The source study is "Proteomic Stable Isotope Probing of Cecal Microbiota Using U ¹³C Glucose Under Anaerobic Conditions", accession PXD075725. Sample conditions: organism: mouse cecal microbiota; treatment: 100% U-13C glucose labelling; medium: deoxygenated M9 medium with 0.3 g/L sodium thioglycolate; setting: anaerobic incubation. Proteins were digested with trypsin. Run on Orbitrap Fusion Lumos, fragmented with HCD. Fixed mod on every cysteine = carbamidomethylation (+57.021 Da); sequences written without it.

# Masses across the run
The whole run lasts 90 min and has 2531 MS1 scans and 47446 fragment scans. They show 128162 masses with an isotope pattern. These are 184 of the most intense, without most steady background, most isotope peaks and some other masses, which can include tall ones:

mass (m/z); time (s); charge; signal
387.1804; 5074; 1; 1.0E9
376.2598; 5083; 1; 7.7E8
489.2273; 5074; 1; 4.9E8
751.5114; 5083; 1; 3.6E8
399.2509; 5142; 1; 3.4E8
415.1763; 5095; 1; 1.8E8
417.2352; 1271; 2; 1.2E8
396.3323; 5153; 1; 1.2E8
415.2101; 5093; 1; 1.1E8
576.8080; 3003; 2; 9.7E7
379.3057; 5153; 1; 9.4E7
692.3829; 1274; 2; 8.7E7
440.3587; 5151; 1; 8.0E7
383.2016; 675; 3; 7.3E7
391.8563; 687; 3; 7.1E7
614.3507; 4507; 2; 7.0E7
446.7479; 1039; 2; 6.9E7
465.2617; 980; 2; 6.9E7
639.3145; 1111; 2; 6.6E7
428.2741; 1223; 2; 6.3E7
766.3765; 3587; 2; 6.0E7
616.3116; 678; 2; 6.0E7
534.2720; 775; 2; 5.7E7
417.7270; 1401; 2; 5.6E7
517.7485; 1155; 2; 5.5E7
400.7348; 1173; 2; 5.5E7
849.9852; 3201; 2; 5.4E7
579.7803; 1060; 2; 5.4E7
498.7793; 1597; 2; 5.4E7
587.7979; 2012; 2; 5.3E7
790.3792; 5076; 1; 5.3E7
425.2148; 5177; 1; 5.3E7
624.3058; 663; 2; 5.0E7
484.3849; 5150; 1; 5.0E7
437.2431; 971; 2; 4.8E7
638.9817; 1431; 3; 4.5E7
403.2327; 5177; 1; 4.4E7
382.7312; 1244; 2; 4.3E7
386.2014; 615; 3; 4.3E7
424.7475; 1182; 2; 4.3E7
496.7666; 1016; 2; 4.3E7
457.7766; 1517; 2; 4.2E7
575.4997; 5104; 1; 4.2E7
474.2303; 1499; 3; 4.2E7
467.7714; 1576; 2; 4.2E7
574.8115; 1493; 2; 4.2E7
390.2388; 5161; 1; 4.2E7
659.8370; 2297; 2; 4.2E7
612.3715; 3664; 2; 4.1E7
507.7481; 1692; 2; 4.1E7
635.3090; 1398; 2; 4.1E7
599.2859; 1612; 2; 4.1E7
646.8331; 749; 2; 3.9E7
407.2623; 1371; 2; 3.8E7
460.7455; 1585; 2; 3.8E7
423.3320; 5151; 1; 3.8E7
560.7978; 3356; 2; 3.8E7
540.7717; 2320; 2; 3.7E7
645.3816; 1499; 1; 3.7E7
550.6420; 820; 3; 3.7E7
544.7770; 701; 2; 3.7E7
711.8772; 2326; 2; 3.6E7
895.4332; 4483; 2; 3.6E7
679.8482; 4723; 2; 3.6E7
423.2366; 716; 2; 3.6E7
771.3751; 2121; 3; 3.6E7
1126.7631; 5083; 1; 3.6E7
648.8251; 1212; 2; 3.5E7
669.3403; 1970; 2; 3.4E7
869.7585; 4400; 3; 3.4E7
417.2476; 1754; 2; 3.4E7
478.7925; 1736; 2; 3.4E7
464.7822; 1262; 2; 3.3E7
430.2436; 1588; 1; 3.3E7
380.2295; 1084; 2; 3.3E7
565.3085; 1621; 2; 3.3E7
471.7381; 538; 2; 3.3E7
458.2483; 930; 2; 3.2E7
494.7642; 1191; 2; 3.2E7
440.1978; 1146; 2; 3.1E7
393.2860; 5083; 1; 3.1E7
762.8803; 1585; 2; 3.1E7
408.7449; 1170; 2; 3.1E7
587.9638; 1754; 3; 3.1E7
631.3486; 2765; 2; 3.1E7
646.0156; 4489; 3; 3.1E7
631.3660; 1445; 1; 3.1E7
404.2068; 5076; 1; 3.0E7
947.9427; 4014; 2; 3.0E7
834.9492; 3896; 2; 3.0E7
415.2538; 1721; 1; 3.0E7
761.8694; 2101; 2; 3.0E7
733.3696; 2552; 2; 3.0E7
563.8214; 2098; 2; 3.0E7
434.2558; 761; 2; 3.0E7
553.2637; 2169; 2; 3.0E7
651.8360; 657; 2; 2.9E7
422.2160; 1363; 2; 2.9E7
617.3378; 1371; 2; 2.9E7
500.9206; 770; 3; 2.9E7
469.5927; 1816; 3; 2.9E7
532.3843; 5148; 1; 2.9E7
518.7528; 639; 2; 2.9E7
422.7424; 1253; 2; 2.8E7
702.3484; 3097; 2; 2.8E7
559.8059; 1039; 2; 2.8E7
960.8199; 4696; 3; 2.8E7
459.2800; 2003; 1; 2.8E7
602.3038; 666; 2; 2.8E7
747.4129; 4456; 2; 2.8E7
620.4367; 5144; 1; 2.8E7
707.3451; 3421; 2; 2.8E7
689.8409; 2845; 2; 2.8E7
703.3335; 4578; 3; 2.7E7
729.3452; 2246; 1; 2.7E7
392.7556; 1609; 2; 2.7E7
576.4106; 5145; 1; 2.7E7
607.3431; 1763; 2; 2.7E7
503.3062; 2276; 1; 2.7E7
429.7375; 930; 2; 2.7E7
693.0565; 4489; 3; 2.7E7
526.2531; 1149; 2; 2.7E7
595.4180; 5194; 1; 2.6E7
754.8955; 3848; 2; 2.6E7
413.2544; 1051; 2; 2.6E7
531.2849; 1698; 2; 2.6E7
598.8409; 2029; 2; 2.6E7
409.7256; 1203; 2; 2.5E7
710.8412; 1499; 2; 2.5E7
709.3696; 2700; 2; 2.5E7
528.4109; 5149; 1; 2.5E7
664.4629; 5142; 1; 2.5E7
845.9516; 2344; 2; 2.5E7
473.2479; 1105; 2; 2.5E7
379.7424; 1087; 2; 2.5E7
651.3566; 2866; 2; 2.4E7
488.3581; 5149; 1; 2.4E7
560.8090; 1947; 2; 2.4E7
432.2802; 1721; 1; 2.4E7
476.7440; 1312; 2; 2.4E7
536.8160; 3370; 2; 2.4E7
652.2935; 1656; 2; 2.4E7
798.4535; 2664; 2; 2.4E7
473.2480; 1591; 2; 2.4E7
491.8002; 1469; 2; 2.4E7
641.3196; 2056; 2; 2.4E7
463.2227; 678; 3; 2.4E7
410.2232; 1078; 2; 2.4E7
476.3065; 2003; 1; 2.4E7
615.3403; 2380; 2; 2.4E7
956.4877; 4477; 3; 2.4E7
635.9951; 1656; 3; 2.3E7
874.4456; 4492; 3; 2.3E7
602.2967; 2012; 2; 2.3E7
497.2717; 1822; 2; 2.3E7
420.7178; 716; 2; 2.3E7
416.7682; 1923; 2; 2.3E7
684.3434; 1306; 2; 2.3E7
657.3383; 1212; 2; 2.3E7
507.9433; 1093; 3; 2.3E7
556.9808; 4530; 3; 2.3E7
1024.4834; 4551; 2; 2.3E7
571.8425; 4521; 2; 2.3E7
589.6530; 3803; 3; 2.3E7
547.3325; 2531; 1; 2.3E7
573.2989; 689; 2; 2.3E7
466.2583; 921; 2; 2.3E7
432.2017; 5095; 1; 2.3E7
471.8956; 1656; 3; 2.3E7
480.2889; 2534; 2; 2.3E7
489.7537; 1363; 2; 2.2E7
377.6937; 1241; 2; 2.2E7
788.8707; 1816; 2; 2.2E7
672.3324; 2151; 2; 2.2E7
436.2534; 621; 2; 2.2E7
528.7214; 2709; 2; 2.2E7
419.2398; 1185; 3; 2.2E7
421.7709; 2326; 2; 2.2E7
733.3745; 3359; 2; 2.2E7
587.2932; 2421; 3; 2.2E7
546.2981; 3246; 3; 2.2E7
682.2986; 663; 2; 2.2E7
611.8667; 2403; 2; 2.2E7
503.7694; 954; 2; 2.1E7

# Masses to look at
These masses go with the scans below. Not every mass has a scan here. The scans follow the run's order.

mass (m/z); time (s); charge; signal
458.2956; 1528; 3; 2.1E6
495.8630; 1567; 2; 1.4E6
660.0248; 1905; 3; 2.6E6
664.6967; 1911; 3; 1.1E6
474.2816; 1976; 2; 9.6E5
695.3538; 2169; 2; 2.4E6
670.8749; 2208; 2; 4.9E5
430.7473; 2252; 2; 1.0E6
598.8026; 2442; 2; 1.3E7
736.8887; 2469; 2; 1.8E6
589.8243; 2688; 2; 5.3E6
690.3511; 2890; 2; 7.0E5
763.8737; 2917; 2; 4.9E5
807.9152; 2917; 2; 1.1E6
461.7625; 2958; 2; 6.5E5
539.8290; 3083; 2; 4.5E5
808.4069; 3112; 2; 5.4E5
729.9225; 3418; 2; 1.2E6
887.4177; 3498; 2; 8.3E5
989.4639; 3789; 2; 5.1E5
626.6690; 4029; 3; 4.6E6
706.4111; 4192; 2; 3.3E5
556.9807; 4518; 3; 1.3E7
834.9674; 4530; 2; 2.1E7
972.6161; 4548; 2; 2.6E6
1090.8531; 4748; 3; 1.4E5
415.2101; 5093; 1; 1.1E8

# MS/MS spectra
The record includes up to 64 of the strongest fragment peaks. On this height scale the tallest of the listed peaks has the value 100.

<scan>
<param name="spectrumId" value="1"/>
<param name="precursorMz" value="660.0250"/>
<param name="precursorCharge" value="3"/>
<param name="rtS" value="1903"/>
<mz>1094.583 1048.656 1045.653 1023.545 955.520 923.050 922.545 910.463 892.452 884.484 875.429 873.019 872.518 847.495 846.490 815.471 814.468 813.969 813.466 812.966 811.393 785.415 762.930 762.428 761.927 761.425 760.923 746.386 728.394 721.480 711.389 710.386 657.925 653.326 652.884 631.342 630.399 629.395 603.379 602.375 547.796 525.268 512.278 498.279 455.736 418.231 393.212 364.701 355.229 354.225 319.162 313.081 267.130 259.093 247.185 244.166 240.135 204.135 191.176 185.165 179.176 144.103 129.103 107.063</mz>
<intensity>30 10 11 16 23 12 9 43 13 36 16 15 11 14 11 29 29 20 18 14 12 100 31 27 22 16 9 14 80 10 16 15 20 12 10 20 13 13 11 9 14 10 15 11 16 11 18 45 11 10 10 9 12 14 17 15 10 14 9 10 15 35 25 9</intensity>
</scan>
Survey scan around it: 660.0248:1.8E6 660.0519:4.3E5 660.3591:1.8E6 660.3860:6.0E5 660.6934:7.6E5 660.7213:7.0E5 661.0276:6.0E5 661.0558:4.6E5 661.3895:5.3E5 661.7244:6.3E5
Likeliest peptide: EKPQQAEVIAVGPGGVVDGK
How sure: almost certain, 99%
Also possible: none
Fragment ions: [(204.14, "y2"), (319.16, "y3"), (418.23, "y4"), (631.34, "y7"), (728.39, "y8"), (364.70, "y8^2"), (785.42, "y9"), (393.21, "y9^2"), (884.48, "y10"), (955.52, "y11"), (811.39, "b7"), (910.46, "b8"), (455.74, "b8^2"), (1023.55, "b9"), (512.28, "b9^2"), (1094.58, "b10"), (547.80, "b10^2"), (129.10, "y1-H2O"), (710.39, "y8-H2O"), (240.14, "b2-H2O"), (892.45, "b8-H2O"), (525.27, "PGGVVD internal"), (653.33, "PQQAEV internal")]

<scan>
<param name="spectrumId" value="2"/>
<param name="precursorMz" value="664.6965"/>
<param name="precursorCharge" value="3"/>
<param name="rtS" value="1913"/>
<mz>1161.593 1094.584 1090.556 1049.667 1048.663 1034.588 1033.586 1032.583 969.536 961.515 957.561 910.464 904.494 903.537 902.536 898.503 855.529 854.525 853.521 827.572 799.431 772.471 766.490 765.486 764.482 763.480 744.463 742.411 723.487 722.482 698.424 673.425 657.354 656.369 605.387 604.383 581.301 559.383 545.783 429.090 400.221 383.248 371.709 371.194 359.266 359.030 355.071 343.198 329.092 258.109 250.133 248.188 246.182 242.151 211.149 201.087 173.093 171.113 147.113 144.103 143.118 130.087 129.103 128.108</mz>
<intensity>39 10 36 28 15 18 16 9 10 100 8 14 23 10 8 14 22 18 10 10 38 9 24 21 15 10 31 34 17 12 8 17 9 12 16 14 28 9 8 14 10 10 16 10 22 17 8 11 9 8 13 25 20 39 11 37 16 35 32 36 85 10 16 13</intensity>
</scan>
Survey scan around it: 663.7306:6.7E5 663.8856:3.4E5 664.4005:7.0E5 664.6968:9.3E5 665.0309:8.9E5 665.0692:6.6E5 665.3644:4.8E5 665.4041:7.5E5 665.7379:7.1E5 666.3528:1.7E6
Likeliest peptide: none found

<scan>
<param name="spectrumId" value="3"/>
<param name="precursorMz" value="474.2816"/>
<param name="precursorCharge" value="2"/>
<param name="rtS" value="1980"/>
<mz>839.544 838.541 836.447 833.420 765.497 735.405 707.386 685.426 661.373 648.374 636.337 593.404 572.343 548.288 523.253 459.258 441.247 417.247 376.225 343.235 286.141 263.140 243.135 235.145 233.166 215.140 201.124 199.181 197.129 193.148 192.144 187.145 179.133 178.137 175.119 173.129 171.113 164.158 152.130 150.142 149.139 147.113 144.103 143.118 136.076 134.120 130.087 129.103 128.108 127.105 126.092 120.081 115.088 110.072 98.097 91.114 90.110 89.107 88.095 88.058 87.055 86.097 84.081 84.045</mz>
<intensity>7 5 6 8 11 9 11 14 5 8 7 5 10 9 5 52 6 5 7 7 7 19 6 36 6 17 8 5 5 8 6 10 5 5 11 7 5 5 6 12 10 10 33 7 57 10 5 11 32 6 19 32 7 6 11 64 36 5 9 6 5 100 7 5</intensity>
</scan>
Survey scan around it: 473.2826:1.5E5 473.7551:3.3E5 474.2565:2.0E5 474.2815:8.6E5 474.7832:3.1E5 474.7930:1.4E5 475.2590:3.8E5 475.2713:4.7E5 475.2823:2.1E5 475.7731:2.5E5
Likeliest peptide: VYLLPGTGK
How sure: highly likely, 95%
Also possible: none
Fragment ions: [(147.11, "y1"), (459.26, "y5"), (572.34, "y6"), (685.43, "y7"), (263.14, "b2"), (376.23, "b3"), (129.10, "y1-H2O"), (130.09, "y1-NH3"), (441.25, "y5-H2O"), (235.15, "a2"), (84.08, "K-NH3 immonium"), (86.10, "L/I immonium"), (136.08, "Y immonium")]

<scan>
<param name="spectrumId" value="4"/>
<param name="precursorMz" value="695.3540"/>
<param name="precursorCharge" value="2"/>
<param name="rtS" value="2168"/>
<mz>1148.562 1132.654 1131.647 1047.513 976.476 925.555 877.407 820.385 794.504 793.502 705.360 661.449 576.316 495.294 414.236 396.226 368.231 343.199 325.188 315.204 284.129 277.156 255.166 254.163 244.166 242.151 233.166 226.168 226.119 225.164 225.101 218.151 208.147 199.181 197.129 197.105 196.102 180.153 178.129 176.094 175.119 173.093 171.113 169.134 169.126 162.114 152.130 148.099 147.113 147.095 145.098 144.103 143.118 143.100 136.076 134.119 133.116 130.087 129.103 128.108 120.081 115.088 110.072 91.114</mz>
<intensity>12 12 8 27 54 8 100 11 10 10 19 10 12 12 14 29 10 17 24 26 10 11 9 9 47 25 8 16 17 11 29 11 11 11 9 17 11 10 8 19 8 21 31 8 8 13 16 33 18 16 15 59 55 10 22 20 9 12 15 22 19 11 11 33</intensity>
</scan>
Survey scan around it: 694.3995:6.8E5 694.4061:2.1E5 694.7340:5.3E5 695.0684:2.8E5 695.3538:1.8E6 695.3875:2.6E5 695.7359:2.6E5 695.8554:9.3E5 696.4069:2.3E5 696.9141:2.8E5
Likeliest peptide: GLATAVGDEGGFAPK
How sure: almost certain, 99%
Also possible: none
Fragment ions: [(147.11, "y1"), (244.17, "y2"), (315.20, "y3"), (576.32, "y6"), (705.36, "y7"), (820.39, "y8"), (877.41, "y9"), (976.48, "y10"), (1047.51, "y11"), (1148.56, "y12"), (171.11, "b2"), (242.15, "b3"), (343.20, "b4"), (414.24, "b5"), (129.10, "y1-H2O"), (130.09, "y1-NH3"), (325.19, "b4-H2O"), (396.23, "b5-H2O"), (495.29, "b6-H2O"), (143.12, "a2"), (145.10, "AT-CO internal"), (173.09, "AT internal"), (120.08, "F immonium")]

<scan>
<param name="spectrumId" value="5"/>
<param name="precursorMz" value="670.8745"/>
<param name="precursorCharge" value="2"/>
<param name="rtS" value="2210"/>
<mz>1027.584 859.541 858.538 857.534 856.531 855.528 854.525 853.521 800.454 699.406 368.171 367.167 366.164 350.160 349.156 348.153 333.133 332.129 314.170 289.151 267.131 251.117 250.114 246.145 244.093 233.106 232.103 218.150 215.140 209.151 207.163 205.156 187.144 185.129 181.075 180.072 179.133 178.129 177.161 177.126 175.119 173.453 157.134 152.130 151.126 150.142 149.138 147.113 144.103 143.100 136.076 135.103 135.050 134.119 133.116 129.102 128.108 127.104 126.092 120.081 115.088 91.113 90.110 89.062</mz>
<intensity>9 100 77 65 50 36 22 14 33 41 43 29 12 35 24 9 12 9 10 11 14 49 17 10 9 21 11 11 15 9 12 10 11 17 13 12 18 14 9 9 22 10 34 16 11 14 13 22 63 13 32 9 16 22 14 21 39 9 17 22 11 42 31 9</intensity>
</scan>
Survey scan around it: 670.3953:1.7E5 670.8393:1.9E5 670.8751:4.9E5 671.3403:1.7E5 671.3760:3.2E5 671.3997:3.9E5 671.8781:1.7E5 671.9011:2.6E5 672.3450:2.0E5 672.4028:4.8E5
Likeliest peptide: ALENITPQVEVK
How sure: highly likely, 90%
Also possible: none
Fragment ions: [(147.11, "y1"), (699.41, "y6"), (800.45, "y7"), (1027.58, "y9"), (185.13, "b2"), (314.17, "b3"), (129.10, "y1-H2O"), (157.13, "a2")]

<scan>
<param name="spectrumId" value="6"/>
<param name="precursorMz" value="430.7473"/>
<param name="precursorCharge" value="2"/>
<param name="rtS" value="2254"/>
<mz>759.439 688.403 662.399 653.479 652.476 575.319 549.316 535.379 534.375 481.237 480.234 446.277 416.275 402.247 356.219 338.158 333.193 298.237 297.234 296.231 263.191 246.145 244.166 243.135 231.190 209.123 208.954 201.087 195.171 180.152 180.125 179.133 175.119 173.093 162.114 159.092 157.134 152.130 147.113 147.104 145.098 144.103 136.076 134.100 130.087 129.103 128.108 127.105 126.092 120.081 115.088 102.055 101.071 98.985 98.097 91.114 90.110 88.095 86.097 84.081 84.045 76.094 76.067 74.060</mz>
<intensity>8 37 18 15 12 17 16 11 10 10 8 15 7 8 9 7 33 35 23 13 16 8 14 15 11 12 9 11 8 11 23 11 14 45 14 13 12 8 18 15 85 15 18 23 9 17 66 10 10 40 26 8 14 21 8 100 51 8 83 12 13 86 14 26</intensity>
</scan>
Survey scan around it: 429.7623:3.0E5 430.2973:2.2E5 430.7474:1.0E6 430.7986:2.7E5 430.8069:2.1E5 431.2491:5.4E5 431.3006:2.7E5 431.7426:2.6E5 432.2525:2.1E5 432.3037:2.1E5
Likeliest peptide: TALEIWK
How sure: almost certain, 98%
Also possible: none
Fragment ions: [(147.11, "y1"), (333.19, "y2"), (446.28, "y3"), (575.32, "y4"), (688.40, "y5"), (759.44, "y6"), (173.09, "b2"), (129.10, "y1-H2O"), (130.09, "y1-NH3"), (74.06, "a1"), (145.10, "a2"), (356.22, "LEI internal"), (84.05, "E-H2O immonium"), (84.08, "K-NH3 immonium"), (86.10, "L/I immonium"), (102.06, "E immonium"), (159.09, "W immonium")]

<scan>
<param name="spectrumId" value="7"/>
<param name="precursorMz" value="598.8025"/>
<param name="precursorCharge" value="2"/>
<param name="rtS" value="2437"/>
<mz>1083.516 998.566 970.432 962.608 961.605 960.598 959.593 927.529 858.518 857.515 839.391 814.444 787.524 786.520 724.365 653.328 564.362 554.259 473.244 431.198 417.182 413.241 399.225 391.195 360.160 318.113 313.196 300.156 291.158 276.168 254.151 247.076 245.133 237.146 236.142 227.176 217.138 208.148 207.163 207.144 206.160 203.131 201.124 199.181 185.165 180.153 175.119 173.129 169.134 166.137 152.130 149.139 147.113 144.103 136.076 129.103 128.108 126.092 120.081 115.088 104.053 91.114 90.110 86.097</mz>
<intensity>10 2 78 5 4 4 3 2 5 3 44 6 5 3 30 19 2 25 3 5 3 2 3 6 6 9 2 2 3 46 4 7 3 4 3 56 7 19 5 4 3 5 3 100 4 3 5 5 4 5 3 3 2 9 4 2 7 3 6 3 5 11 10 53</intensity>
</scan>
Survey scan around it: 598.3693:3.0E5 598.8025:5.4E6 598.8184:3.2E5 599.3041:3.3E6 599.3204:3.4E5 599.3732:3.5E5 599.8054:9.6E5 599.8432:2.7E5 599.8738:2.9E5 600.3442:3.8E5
Likeliest peptide: ILMDAVYDTR
How sure: almost certain, 99%
Also possible: none
Fragment ions: [(175.12, "y1"), (276.17, "y2"), (391.20, "y3"), (554.26, "y4"), (653.33, "y5"), (724.37, "y6"), (839.39, "y7"), (970.43, "y8"), (1083.52, "y9"), (227.18, "b2"), (473.24, "b4"), (199.18, "a2"), (217.14, "LM-CO internal"), (245.13, "LM internal"), (247.08, "MD internal"), (318.11, "MDA internal"), (360.16, "LMD internal"), (417.18, "MDAV internal"), (431.20, "LMDA internal"), (86.10, "L/I immonium"), (104.05, "M immonium"), (136.08, "Y immonium")]

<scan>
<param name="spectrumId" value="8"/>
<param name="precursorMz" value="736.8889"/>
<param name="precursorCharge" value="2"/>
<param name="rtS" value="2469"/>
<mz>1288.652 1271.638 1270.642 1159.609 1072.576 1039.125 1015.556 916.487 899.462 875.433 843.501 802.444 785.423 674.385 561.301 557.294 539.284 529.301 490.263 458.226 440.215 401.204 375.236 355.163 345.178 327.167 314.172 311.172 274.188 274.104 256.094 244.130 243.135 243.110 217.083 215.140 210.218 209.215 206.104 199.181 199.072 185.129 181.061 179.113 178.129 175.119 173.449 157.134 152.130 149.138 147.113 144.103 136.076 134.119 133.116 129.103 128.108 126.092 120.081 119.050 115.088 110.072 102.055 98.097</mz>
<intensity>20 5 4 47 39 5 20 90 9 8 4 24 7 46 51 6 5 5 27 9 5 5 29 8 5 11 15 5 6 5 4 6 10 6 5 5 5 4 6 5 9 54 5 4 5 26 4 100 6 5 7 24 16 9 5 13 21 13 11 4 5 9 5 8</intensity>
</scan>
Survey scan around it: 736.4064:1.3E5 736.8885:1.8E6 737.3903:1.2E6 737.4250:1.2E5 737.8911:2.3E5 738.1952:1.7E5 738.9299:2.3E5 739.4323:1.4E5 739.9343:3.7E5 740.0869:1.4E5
Likeliest peptide: ALESGVNQLADTVR
How sure: almost certain, 99%
Also possible: none
Fragment ions: [(175.12, "y1"), (274.19, "y2"), (375.24, "y3"), (490.26, "y4"), (561.30, "y5"), (674.39, "y6"), (802.44, "y7"), (916.49, "y8"), (1015.56, "y9"), (1072.58, "y10"), (1159.61, "y11"), (1288.65, "y12"), (185.13, "b2"), (314.17, "b3"), (401.20, "b4"), (458.23, "b5"), (557.29, "b6"), (785.42, "y7-NH3"), (899.46, "y8-NH3"), (1270.64, "y12-H2O"), (440.22, "b5-H2O"), (539.28, "b6-H2O"), (157.13, "a2"), (529.30, "a6"), (199.07, "ES-H2O internal"), (215.14, "LE-CO internal"), (217.08, "ES internal"), (243.11, "NQ internal"), (243.14, "LE internal"), (244.13, "SGV internal"), (256.09, "ESG-H2O internal"), (274.10, "ESG internal"), (102.06, "E immonium"), (1271.64, "y12-H2O isotope")]

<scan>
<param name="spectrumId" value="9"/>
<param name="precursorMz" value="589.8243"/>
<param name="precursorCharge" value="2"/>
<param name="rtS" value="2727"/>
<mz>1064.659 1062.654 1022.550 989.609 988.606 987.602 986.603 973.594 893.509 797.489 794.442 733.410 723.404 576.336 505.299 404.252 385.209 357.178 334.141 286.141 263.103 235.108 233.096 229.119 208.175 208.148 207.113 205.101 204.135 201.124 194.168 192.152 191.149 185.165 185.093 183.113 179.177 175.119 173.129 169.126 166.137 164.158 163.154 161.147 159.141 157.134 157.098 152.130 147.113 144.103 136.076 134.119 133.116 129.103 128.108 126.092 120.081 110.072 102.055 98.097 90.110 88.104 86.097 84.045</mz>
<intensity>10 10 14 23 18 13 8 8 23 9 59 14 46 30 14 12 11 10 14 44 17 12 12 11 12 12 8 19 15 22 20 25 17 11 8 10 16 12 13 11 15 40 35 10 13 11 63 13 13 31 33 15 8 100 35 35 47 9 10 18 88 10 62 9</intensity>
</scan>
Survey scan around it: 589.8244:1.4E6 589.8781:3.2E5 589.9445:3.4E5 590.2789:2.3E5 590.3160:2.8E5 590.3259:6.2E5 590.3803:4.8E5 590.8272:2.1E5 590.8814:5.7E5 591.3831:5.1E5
Likeliest peptide: GVEVAFATSLGK
How sure: almost certain, 99%
Also possible: none
Fragment ions: [(147.11, "y1"), (204.14, "y2"), (404.25, "y4"), (505.30, "y5"), (576.34, "y6"), (723.40, "y7"), (794.44, "y8"), (893.51, "y9"), (1022.55, "y10"), (157.10, "b2"), (286.14, "b3"), (385.21, "b4"), (129.10, "a2"), (84.05, "E-H2O immonium"), (86.10, "L/I immonium"), (102.06, "E immonium"), (120.08, "F immonium")]

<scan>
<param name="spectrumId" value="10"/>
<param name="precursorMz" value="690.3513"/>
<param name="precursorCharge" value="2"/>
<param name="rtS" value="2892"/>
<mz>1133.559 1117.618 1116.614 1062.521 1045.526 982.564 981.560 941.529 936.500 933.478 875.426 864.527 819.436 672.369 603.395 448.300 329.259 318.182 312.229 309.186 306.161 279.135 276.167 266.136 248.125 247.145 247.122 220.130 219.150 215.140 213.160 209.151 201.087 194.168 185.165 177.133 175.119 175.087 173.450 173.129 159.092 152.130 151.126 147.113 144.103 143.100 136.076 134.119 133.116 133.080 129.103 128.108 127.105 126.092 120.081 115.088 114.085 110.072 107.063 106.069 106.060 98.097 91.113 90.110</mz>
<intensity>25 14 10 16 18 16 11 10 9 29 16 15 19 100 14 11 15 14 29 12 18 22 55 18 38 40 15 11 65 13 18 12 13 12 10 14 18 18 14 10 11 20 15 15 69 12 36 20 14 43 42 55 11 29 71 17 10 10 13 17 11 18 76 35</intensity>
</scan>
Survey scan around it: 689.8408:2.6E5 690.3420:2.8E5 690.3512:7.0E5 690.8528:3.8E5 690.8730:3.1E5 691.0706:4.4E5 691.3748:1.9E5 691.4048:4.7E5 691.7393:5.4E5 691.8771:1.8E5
Likeliest peptide: VFAENFPIADTR
How sure: almost certain, 99%
Also possible: none
Fragment ions: [(175.12, "y1"), (276.17, "y2"), (672.37, "y6"), (819.44, "y7"), (933.48, "y8"), (1062.52, "y9"), (1133.56, "y10"), (247.15, "b2"), (318.18, "b3"), (219.15, "a2"), (120.08, "F immonium")]

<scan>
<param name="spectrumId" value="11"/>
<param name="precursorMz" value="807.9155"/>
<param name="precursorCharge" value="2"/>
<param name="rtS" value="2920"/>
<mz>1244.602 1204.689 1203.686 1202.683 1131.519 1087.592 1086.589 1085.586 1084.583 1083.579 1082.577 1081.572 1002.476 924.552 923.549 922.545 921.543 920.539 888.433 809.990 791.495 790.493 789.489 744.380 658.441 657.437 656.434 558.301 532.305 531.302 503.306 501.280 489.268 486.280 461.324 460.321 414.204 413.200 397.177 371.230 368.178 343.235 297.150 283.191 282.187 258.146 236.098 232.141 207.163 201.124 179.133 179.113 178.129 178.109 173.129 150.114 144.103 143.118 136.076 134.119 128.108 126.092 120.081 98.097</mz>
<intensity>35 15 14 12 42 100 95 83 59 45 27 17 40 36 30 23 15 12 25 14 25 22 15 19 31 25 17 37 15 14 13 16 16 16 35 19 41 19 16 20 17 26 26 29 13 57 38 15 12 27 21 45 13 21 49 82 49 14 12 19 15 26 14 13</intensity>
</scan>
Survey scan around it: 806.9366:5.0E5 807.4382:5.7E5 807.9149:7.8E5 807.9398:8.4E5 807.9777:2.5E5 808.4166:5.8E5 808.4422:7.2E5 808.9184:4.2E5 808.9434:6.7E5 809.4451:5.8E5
Likeliest peptide: TVGILENGSWGPTAGR
How sure: almost certain, 99%
Also possible: none
Fragment ions: [(232.14, "y2"), (501.28, "y5"), (558.30, "y6"), (744.38, "y7"), (888.43, "y9"), (1002.48, "y10"), (1131.52, "y11"), (1244.60, "y12"), (201.12, "b2"), (258.15, "b3"), (371.23, "b4"), (173.13, "a2"), (343.24, "a4")]

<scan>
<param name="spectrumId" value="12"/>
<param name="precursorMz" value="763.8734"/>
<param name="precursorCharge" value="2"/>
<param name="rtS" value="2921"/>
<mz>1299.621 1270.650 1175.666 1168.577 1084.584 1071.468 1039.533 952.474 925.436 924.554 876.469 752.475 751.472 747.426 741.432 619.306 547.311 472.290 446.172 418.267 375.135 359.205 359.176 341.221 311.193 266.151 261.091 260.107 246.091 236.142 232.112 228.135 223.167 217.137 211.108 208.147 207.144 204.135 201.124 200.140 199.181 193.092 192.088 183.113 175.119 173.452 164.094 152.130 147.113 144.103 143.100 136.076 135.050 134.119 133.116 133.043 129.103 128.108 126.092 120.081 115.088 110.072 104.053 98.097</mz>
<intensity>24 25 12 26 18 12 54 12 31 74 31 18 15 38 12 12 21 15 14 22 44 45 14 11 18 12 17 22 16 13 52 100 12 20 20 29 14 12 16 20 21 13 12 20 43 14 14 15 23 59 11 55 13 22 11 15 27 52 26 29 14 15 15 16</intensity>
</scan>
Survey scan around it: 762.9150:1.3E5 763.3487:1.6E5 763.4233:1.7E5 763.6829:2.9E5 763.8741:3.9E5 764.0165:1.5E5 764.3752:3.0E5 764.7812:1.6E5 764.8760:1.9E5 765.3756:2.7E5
Likeliest peptide: INMEYESLEGTIK
How sure: almost certain, 99%
Also possible: none
Fragment ions: [(147.11, "y1"), (418.27, "y4"), (547.31, "y5"), (747.43, "y7"), (876.47, "y8"), (1039.53, "y9"), (1168.58, "y10"), (1299.62, "y11"), (228.14, "b2"), (359.18, "b3"), (129.10, "y1-H2O"), (211.11, "b2-NH3"), (200.14, "a2"), (375.14, "NME internal"), (104.05, "M immonium"), (136.08, "Y immonium")]

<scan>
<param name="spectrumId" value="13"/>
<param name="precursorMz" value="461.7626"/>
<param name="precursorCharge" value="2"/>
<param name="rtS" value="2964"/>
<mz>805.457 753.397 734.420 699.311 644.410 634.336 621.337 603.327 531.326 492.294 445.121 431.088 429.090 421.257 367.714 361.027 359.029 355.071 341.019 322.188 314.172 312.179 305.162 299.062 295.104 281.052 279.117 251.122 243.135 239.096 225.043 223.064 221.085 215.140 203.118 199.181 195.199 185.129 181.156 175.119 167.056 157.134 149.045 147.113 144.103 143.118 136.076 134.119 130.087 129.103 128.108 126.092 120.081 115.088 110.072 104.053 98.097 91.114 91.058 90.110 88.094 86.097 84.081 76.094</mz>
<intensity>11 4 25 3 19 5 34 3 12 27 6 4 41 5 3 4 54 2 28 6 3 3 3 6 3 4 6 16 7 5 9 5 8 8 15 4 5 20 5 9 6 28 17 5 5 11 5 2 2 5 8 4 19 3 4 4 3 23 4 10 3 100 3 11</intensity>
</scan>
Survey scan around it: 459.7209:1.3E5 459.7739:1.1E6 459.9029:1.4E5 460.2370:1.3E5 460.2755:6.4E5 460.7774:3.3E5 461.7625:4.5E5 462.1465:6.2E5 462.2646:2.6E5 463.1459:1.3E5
Likeliest peptide: FMIGLVSR
How sure: about even, 45%
Also possible: FMIGIVSR - about even, 45%
Mass alone cannot separate the I and L versions.
Fragment ions for the first candidate: [(175.12, "y1"), (531.33, "y5"), (644.41, "y6"), (279.12, "b2"), (251.12, "a2"), (86.10, "L/I immonium"), (104.05, "M immonium"), (120.08, "F immonium")]

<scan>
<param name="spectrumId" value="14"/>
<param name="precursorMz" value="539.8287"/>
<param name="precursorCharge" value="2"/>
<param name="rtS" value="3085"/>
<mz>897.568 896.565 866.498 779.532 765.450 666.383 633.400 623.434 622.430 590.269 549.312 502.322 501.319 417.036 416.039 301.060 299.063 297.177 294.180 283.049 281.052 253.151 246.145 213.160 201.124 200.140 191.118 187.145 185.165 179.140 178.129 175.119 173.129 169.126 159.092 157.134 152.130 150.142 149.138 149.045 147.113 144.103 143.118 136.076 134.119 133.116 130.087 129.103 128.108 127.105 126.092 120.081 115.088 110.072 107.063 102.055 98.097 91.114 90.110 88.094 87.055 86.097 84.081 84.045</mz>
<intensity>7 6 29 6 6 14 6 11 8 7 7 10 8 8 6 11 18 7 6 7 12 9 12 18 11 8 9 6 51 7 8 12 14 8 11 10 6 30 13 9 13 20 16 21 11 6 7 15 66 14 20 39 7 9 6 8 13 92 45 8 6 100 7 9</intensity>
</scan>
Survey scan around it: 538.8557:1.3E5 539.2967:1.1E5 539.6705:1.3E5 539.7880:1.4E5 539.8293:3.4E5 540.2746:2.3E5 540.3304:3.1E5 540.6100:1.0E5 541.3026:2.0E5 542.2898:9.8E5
Likeliest peptide: LVTVATSLFK
How sure: almost certain, 99%
Also possible: none
Fragment ions: [(147.11, "y1"), (294.18, "y2"), (666.38, "y6"), (765.45, "y7"), (866.50, "y8"), (213.16, "b2"), (129.10, "y1-H2O"), (130.09, "y1-NH3"), (185.17, "a2"), (84.08, "K-NH3 immonium"), (86.10, "L/I immonium"), (120.08, "F immonium")]

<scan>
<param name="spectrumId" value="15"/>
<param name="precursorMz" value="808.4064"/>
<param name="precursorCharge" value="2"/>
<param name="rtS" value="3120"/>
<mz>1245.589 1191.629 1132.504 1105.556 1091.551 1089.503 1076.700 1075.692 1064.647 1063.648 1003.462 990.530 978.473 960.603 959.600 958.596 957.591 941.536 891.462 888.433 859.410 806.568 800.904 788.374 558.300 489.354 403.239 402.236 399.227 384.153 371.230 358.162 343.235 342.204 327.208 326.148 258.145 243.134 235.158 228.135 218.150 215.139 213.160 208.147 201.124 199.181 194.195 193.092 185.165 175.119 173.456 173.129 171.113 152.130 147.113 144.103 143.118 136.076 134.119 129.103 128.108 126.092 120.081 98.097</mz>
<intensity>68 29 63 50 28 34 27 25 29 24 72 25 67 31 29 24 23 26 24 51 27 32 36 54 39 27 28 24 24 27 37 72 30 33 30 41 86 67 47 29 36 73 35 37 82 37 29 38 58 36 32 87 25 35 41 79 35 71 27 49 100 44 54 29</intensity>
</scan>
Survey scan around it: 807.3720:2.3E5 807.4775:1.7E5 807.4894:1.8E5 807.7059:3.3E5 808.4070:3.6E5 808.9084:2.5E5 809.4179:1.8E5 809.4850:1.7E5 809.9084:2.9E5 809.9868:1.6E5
Relative to scan 11, this peptide measures about 0.98 Da heavier. Recurring here: that scan's b2, b3, b4, y6 and y9. Shifted by that mass: that scan's y10 to 1003.46, y11 to 1132.50, y12 to 1245.59.
Likeliest peptide: TVGILEN(deam)GSWGPTAGR
How sure: almost certain, 99%
Also possible: none
Fragment ions: [(175.12, "y1"), (558.30, "y6"), (888.43, "y9"), (1003.46, "y10"), (1132.50, "y11"), (1245.59, "y12"), (201.12, "b2"), (258.15, "b3"), (371.23, "b4"), (173.13, "a2"), (343.24, "a4"), (358.16, "LEN(deam) internal")]

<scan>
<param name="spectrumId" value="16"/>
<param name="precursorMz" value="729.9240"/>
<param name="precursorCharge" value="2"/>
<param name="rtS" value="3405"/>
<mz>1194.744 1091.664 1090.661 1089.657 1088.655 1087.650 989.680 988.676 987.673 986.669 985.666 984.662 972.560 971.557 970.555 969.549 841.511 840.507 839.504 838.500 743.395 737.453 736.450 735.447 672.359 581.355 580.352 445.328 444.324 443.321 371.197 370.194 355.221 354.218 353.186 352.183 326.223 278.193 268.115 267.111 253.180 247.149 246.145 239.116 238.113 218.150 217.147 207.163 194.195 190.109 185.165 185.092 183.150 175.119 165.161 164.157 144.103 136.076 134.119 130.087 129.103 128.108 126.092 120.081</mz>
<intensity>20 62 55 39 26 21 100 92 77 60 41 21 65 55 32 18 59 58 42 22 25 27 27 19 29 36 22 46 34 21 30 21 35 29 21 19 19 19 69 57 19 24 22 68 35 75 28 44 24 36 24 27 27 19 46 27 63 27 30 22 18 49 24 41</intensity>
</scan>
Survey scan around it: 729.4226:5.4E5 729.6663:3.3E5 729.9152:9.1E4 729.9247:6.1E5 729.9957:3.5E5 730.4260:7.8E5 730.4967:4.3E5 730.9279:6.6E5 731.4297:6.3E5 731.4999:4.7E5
Likeliest peptide: unidentified

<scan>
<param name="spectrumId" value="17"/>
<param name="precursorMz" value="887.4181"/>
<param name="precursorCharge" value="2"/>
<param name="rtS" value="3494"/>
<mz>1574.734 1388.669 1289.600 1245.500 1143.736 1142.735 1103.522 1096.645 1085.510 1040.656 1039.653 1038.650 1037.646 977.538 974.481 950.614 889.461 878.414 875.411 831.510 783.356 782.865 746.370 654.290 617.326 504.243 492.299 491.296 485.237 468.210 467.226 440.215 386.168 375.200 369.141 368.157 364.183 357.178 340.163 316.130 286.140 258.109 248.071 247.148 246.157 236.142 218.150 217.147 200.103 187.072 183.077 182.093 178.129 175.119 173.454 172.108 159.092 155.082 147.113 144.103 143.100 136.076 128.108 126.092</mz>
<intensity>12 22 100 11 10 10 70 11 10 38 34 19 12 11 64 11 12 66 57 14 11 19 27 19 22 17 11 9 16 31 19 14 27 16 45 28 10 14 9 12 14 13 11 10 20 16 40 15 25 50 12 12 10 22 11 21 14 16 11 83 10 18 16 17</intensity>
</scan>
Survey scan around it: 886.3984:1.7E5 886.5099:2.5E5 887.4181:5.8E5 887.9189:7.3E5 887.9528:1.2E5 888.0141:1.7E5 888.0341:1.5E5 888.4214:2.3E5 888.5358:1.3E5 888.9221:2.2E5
Likeliest peptide: QAGEVWEVEEIEEAR
How sure: almost certain, 99%
Also possible: none
Fragment ions: [(175.12, "y1"), (246.16, "y2"), (375.20, "y3"), (504.24, "y4"), (617.33, "y5"), (746.37, "y6"), (875.41, "y7"), (974.48, "y8"), (1103.52, "y9"), (1289.60, "y10"), (1388.67, "y11"), (1574.73, "y13"), (200.10, "b2"), (386.17, "b4"), (485.24, "b5"), (1085.51, "y9-H2O"), (182.09, "b2-H2O"), (183.08, "b2-NH3"), (368.16, "b4-H2O"), (369.14, "b4-NH3"), (467.23, "b5-H2O"), (468.21, "b5-NH3"), (654.29, "b6-NH3"), (172.11, "a2"), (878.41, "prec-H2O^2"), (187.07, "GE internal"), (258.11, "AGE internal"), (286.14, "GEV internal"), (316.13, "WE internal"), (357.18, "AGEV internal"), (159.09, "W immonium")]

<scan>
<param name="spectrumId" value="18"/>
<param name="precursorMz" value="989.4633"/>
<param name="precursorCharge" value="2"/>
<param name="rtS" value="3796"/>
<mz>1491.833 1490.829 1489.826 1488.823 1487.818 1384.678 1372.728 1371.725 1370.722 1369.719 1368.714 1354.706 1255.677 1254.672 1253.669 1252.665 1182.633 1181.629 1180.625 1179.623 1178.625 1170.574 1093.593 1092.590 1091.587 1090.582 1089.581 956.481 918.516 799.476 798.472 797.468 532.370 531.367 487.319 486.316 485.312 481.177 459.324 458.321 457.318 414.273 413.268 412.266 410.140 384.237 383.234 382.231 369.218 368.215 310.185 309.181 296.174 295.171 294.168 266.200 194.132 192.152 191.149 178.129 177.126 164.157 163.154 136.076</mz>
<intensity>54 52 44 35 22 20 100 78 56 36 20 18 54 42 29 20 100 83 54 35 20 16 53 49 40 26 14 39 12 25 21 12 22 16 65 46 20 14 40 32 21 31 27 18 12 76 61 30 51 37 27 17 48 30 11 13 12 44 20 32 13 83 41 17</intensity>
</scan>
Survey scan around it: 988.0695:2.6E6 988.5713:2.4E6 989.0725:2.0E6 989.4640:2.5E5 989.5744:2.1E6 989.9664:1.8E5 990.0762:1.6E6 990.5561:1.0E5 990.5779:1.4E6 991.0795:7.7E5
Likeliest peptide: MDYAIDVDVPDENIVNR
How sure: highly likely, 90%
Also possible: none
Fragment ions: [(956.48, "y8"), (1170.57, "y10"), (1384.68, "y12"), (410.14, "b3"), (481.18, "b4"), (136.08, "Y immonium")]

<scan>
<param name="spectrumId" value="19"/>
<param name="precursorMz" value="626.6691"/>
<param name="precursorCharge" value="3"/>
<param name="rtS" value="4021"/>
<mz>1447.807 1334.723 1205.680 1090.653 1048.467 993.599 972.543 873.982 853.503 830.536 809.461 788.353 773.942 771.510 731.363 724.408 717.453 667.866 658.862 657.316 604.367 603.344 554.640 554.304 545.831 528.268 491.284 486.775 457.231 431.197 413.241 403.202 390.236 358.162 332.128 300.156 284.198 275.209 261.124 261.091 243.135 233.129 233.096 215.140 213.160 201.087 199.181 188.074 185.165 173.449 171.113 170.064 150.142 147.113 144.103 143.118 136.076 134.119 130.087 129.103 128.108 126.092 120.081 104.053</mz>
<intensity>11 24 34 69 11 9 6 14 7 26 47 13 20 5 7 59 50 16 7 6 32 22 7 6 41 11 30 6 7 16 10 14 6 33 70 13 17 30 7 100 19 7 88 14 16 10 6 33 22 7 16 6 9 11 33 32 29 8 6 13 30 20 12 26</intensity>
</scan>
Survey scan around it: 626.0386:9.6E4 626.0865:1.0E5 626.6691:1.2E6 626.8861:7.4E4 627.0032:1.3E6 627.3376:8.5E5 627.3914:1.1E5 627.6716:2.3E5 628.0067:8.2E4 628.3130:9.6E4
Likeliest peptide: MEAVLEDPYILITDKK
How sure: almost certain, 99%
Also possible: none
Fragment ions: [(147.11, "y1"), (275.21, "y2"), (390.24, "y3"), (491.28, "y4"), (604.37, "y5"), (717.45, "y6"), (830.54, "y7"), (993.60, "y8"), (1090.65, "y9"), (545.83, "y9^2"), (1205.68, "y10"), (603.34, "y10^2"), (1334.72, "y11"), (667.87, "y11^2"), (1447.81, "y12"), (724.41, "y12^2"), (773.94, "y13^2"), (809.46, "y14^2"), (873.98, "y15^2"), (261.09, "b2"), (332.13, "b3"), (431.20, "b4"), (788.35, "b7"), (1048.47, "b9"), (129.10, "y1-H2O"), (130.09, "y1-NH3"), (658.86, "y11-H2O^2"), (233.10, "a2"), (403.20, "a4"), (143.12, "AV-CO internal"), (171.11, "AV internal"), (185.17, "VL-CO internal"), (201.09, "EA internal"), (213.16, "VL internal"), (215.14, "IT internal"), (233.13, "PY-CO internal"), (243.14, "LE internal"), (261.12, "PY internal"), (284.20, "AVL internal"), (300.16, "EAV internal"), (358.16, "LED internal"), (413.24, "EAVL internal"), (457.23, "VLED internal"), (104.05, "M immonium"), (136.08, "Y immonium")]

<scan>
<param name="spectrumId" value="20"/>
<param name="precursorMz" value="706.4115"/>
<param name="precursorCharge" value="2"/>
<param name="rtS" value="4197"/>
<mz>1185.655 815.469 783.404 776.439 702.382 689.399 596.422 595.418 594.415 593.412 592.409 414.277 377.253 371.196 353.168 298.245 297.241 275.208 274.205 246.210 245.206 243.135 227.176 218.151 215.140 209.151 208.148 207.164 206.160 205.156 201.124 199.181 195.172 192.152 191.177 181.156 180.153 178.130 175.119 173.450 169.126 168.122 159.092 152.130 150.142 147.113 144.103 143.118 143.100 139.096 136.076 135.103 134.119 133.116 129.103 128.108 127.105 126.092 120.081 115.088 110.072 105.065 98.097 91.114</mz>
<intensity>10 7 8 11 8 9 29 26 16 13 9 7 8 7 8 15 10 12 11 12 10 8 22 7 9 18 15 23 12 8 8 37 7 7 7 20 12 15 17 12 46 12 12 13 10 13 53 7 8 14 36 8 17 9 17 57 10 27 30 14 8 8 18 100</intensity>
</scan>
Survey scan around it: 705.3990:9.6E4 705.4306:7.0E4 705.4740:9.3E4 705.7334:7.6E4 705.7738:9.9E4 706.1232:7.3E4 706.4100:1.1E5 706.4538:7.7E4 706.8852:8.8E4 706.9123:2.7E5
Likeliest peptide: LILEQIENQLAK
How sure: highly likely, 90%
Also possible: none
Fragment ions: [(147.11, "y1"), (218.15, "y2"), (702.38, "y6"), (815.47, "y7"), (1185.66, "y10"), (227.18, "b2"), (129.10, "y1-H2O"), (201.12, "y2-NH3"), (199.18, "a2")]

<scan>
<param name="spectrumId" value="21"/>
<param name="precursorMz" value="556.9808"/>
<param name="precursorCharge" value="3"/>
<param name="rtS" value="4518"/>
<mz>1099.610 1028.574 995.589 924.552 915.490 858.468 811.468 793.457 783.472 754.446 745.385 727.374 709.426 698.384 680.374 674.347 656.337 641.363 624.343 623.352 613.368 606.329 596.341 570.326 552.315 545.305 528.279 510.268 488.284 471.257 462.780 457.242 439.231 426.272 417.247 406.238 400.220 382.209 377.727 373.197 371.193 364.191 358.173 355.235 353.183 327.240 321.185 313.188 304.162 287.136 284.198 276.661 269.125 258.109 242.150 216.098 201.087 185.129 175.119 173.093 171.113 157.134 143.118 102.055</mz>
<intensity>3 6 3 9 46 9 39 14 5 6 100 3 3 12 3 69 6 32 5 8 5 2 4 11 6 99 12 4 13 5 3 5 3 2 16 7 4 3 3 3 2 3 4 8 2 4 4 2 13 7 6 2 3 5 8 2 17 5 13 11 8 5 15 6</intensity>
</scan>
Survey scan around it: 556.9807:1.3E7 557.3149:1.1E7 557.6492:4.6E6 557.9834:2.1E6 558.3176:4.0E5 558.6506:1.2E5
Likeliest peptide: IGIASQALGLAEGALER
How sure: almost certain, 99%
Also possible: none
Fragment ions: [(175.12, "y1"), (304.16, "y2"), (417.25, "y3"), (488.28, "y4"), (545.31, "y5"), (674.35, "y6"), (745.39, "y7"), (373.20, "y7^2"), (858.47, "y8"), (915.49, "y9"), (1028.57, "y10"), (1099.61, "y11"), (171.11, "b2"), (284.20, "b3"), (355.24, "b4"), (570.33, "b6"), (641.36, "b7"), (754.45, "b8"), (811.47, "b9"), (924.55, "b10"), (995.59, "b11"), (287.14, "y2-NH3"), (400.22, "y3-NH3"), (471.26, "y4-NH3"), (528.28, "y5-NH3"), (656.34, "y6-H2O"), (727.37, "y7-H2O"), (364.19, "y7-H2O^2"), (552.32, "b6-H2O"), (623.35, "b7-H2O"), (793.46, "b9-H2O"), (143.12, "a2"), (327.24, "a4"), (613.37, "a7"), (783.47, "a9"), (157.13, "IA-CO internal"), (173.09, "AE-CO internal"), (185.13, "IA internal"), (201.09, "AE internal"), (216.10, "SQ internal"), (242.15, "GIA internal"), (258.11, "AEG internal"), (313.19, "QAL internal"), (358.17, "ASQA internal"), (371.19, "GLAE internal"), (102.06, "E immonium")]

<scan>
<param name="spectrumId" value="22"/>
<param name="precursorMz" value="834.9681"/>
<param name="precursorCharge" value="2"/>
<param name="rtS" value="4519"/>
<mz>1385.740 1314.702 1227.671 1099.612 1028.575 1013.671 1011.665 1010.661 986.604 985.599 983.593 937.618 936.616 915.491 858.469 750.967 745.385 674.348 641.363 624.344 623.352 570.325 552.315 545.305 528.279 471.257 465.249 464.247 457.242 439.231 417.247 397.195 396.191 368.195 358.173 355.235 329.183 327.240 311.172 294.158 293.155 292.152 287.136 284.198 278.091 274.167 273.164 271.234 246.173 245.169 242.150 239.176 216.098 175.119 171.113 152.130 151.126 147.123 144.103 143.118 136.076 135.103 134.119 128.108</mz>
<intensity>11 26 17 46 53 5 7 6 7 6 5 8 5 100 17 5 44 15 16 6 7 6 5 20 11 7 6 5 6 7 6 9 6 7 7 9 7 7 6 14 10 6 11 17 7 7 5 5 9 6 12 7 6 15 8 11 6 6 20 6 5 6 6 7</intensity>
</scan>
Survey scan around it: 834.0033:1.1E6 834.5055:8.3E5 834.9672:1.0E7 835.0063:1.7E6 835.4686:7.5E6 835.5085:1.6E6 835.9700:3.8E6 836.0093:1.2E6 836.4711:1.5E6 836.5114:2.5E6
Same neutral mass as scan 21, at another charge and at about the same time. Recurring here: that scan's y3, y5, y6, y7, y8, y9, y10 and y11.
Likeliest peptide: IGIASQALGLAEGALER
How sure: almost certain, 99%
Also possible: none
Fragment ions: [(175.12, "y1"), (417.25, "y3"), (545.31, "y5"), (674.35, "y6"), (745.39, "y7"), (858.47, "y8"), (915.49, "y9"), (1028.58, "y10"), (1099.61, "y11"), (1227.67, "y12"), (1314.70, "y13"), (1385.74, "y14"), (171.11, "b2"), (284.20, "b3"), (355.24, "b4"), (570.33, "b6"), (641.36, "b7"), (287.14, "y2-NH3"), (471.26, "y4-NH3"), (528.28, "y5-NH3"), (552.32, "b6-H2O"), (623.35, "b7-H2O"), (143.12, "a2"), (327.24, "a4"), (216.10, "SQ internal"), (242.15, "GIA internal"), (329.18, "GIAS internal"), (358.17, "ASQA internal")]

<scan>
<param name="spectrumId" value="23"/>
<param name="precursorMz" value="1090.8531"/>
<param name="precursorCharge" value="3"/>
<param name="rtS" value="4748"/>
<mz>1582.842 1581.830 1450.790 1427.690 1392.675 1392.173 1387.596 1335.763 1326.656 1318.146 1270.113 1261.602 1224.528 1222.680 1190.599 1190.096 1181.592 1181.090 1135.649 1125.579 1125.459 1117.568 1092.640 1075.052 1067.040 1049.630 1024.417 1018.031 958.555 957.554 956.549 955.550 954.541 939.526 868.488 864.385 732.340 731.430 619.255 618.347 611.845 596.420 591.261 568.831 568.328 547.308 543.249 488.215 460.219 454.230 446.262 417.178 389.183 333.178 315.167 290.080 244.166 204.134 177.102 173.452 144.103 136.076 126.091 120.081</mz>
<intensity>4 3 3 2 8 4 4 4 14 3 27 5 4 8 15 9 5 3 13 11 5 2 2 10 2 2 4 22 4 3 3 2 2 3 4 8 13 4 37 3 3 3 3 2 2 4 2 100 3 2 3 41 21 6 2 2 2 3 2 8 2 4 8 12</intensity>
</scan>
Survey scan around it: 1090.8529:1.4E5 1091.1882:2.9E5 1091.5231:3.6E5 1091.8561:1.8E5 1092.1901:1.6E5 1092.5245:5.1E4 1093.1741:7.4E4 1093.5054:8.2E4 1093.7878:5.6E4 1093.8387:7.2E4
Likeliest peptide: (pyro)-QTGFAMLCETNPQEVMDLSPVAHLATIEGK
How sure: almost certain, 99%
Also possible: none
Fragment ions: [(204.13, "y2"), (333.18, "y3"), (446.26, "y4"), (547.31, "y5"), (618.35, "y6"), (731.43, "y7"), (868.49, "y8"), (939.53, "y9"), (1135.65, "y11"), (568.33, "y11^2"), (1222.68, "y12"), (611.85, "y12^2"), (1335.76, "y13"), (1450.79, "y14"), (1581.83, "y15"), (1018.03, "y19^2"), (1075.05, "y20^2"), (1125.58, "y21^2"), (1190.10, "y22^2"), (1270.11, "y23^2"), (1326.66, "y24^2"), (1392.17, "y25^2"), (1427.69, "y26^2"), (417.18, "b4"), (488.22, "b5"), (619.26, "b6"), (732.34, "b7"), (315.17, "y3-H2O"), (1181.09, "y22-H2O^2"), (1181.59, "y22-NH3^2"), (1261.60, "y23-NH3^2"), (1318.15, "y24-NH3^2"), (389.18, "a4"), (460.22, "a5"), (591.26, "a6"), (290.08, "CE internal"), (454.23, "PQEV internal"), (120.08, "F immonium"), (568.83, "y11^2 isotope"), (1190.60, "y22^2 isotope"), (1392.68, "y25^2 isotope"), (1582.84, "y15 isotope")]

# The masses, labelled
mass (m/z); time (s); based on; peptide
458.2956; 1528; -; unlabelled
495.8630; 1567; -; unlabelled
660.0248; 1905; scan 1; EKPQQAEVIAVGPGGVVDGK
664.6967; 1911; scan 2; unlabelled
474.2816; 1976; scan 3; VYLLPGTGK
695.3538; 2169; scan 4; GLATAVGDEGGFAPK
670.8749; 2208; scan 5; ALENITPQVEVK
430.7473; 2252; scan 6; TALEIWK
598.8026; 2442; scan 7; ILMDAVYDTR
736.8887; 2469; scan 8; ALESGVNQLADTVR
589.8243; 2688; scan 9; GVEVAFATSLGK
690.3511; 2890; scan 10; VFAENFPIADTR
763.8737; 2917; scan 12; INMEYESLEGTIK
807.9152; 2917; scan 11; TVGILENGSWGPTAGR
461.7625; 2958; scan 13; FMIGLVSR (I or L uncertain)
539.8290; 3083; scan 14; LVTVATSLFK
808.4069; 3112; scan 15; TVGILEN(deam)GSWGPTAGR
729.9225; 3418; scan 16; unlabelled
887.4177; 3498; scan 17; QAGEVWEVEEIEEAR
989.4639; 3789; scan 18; MDYAIDVDVPDENIVNR
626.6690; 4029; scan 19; MEAVLEDPYILITDKK
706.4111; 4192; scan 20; LILEQIENQLAK
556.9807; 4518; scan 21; IGIASQALGLAEGALER
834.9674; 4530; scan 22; IGIASQALGLAEGALER
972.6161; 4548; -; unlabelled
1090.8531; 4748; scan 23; (pyro)-QTGFAMLCETNPQEVMDLSPVAHLATIEGK
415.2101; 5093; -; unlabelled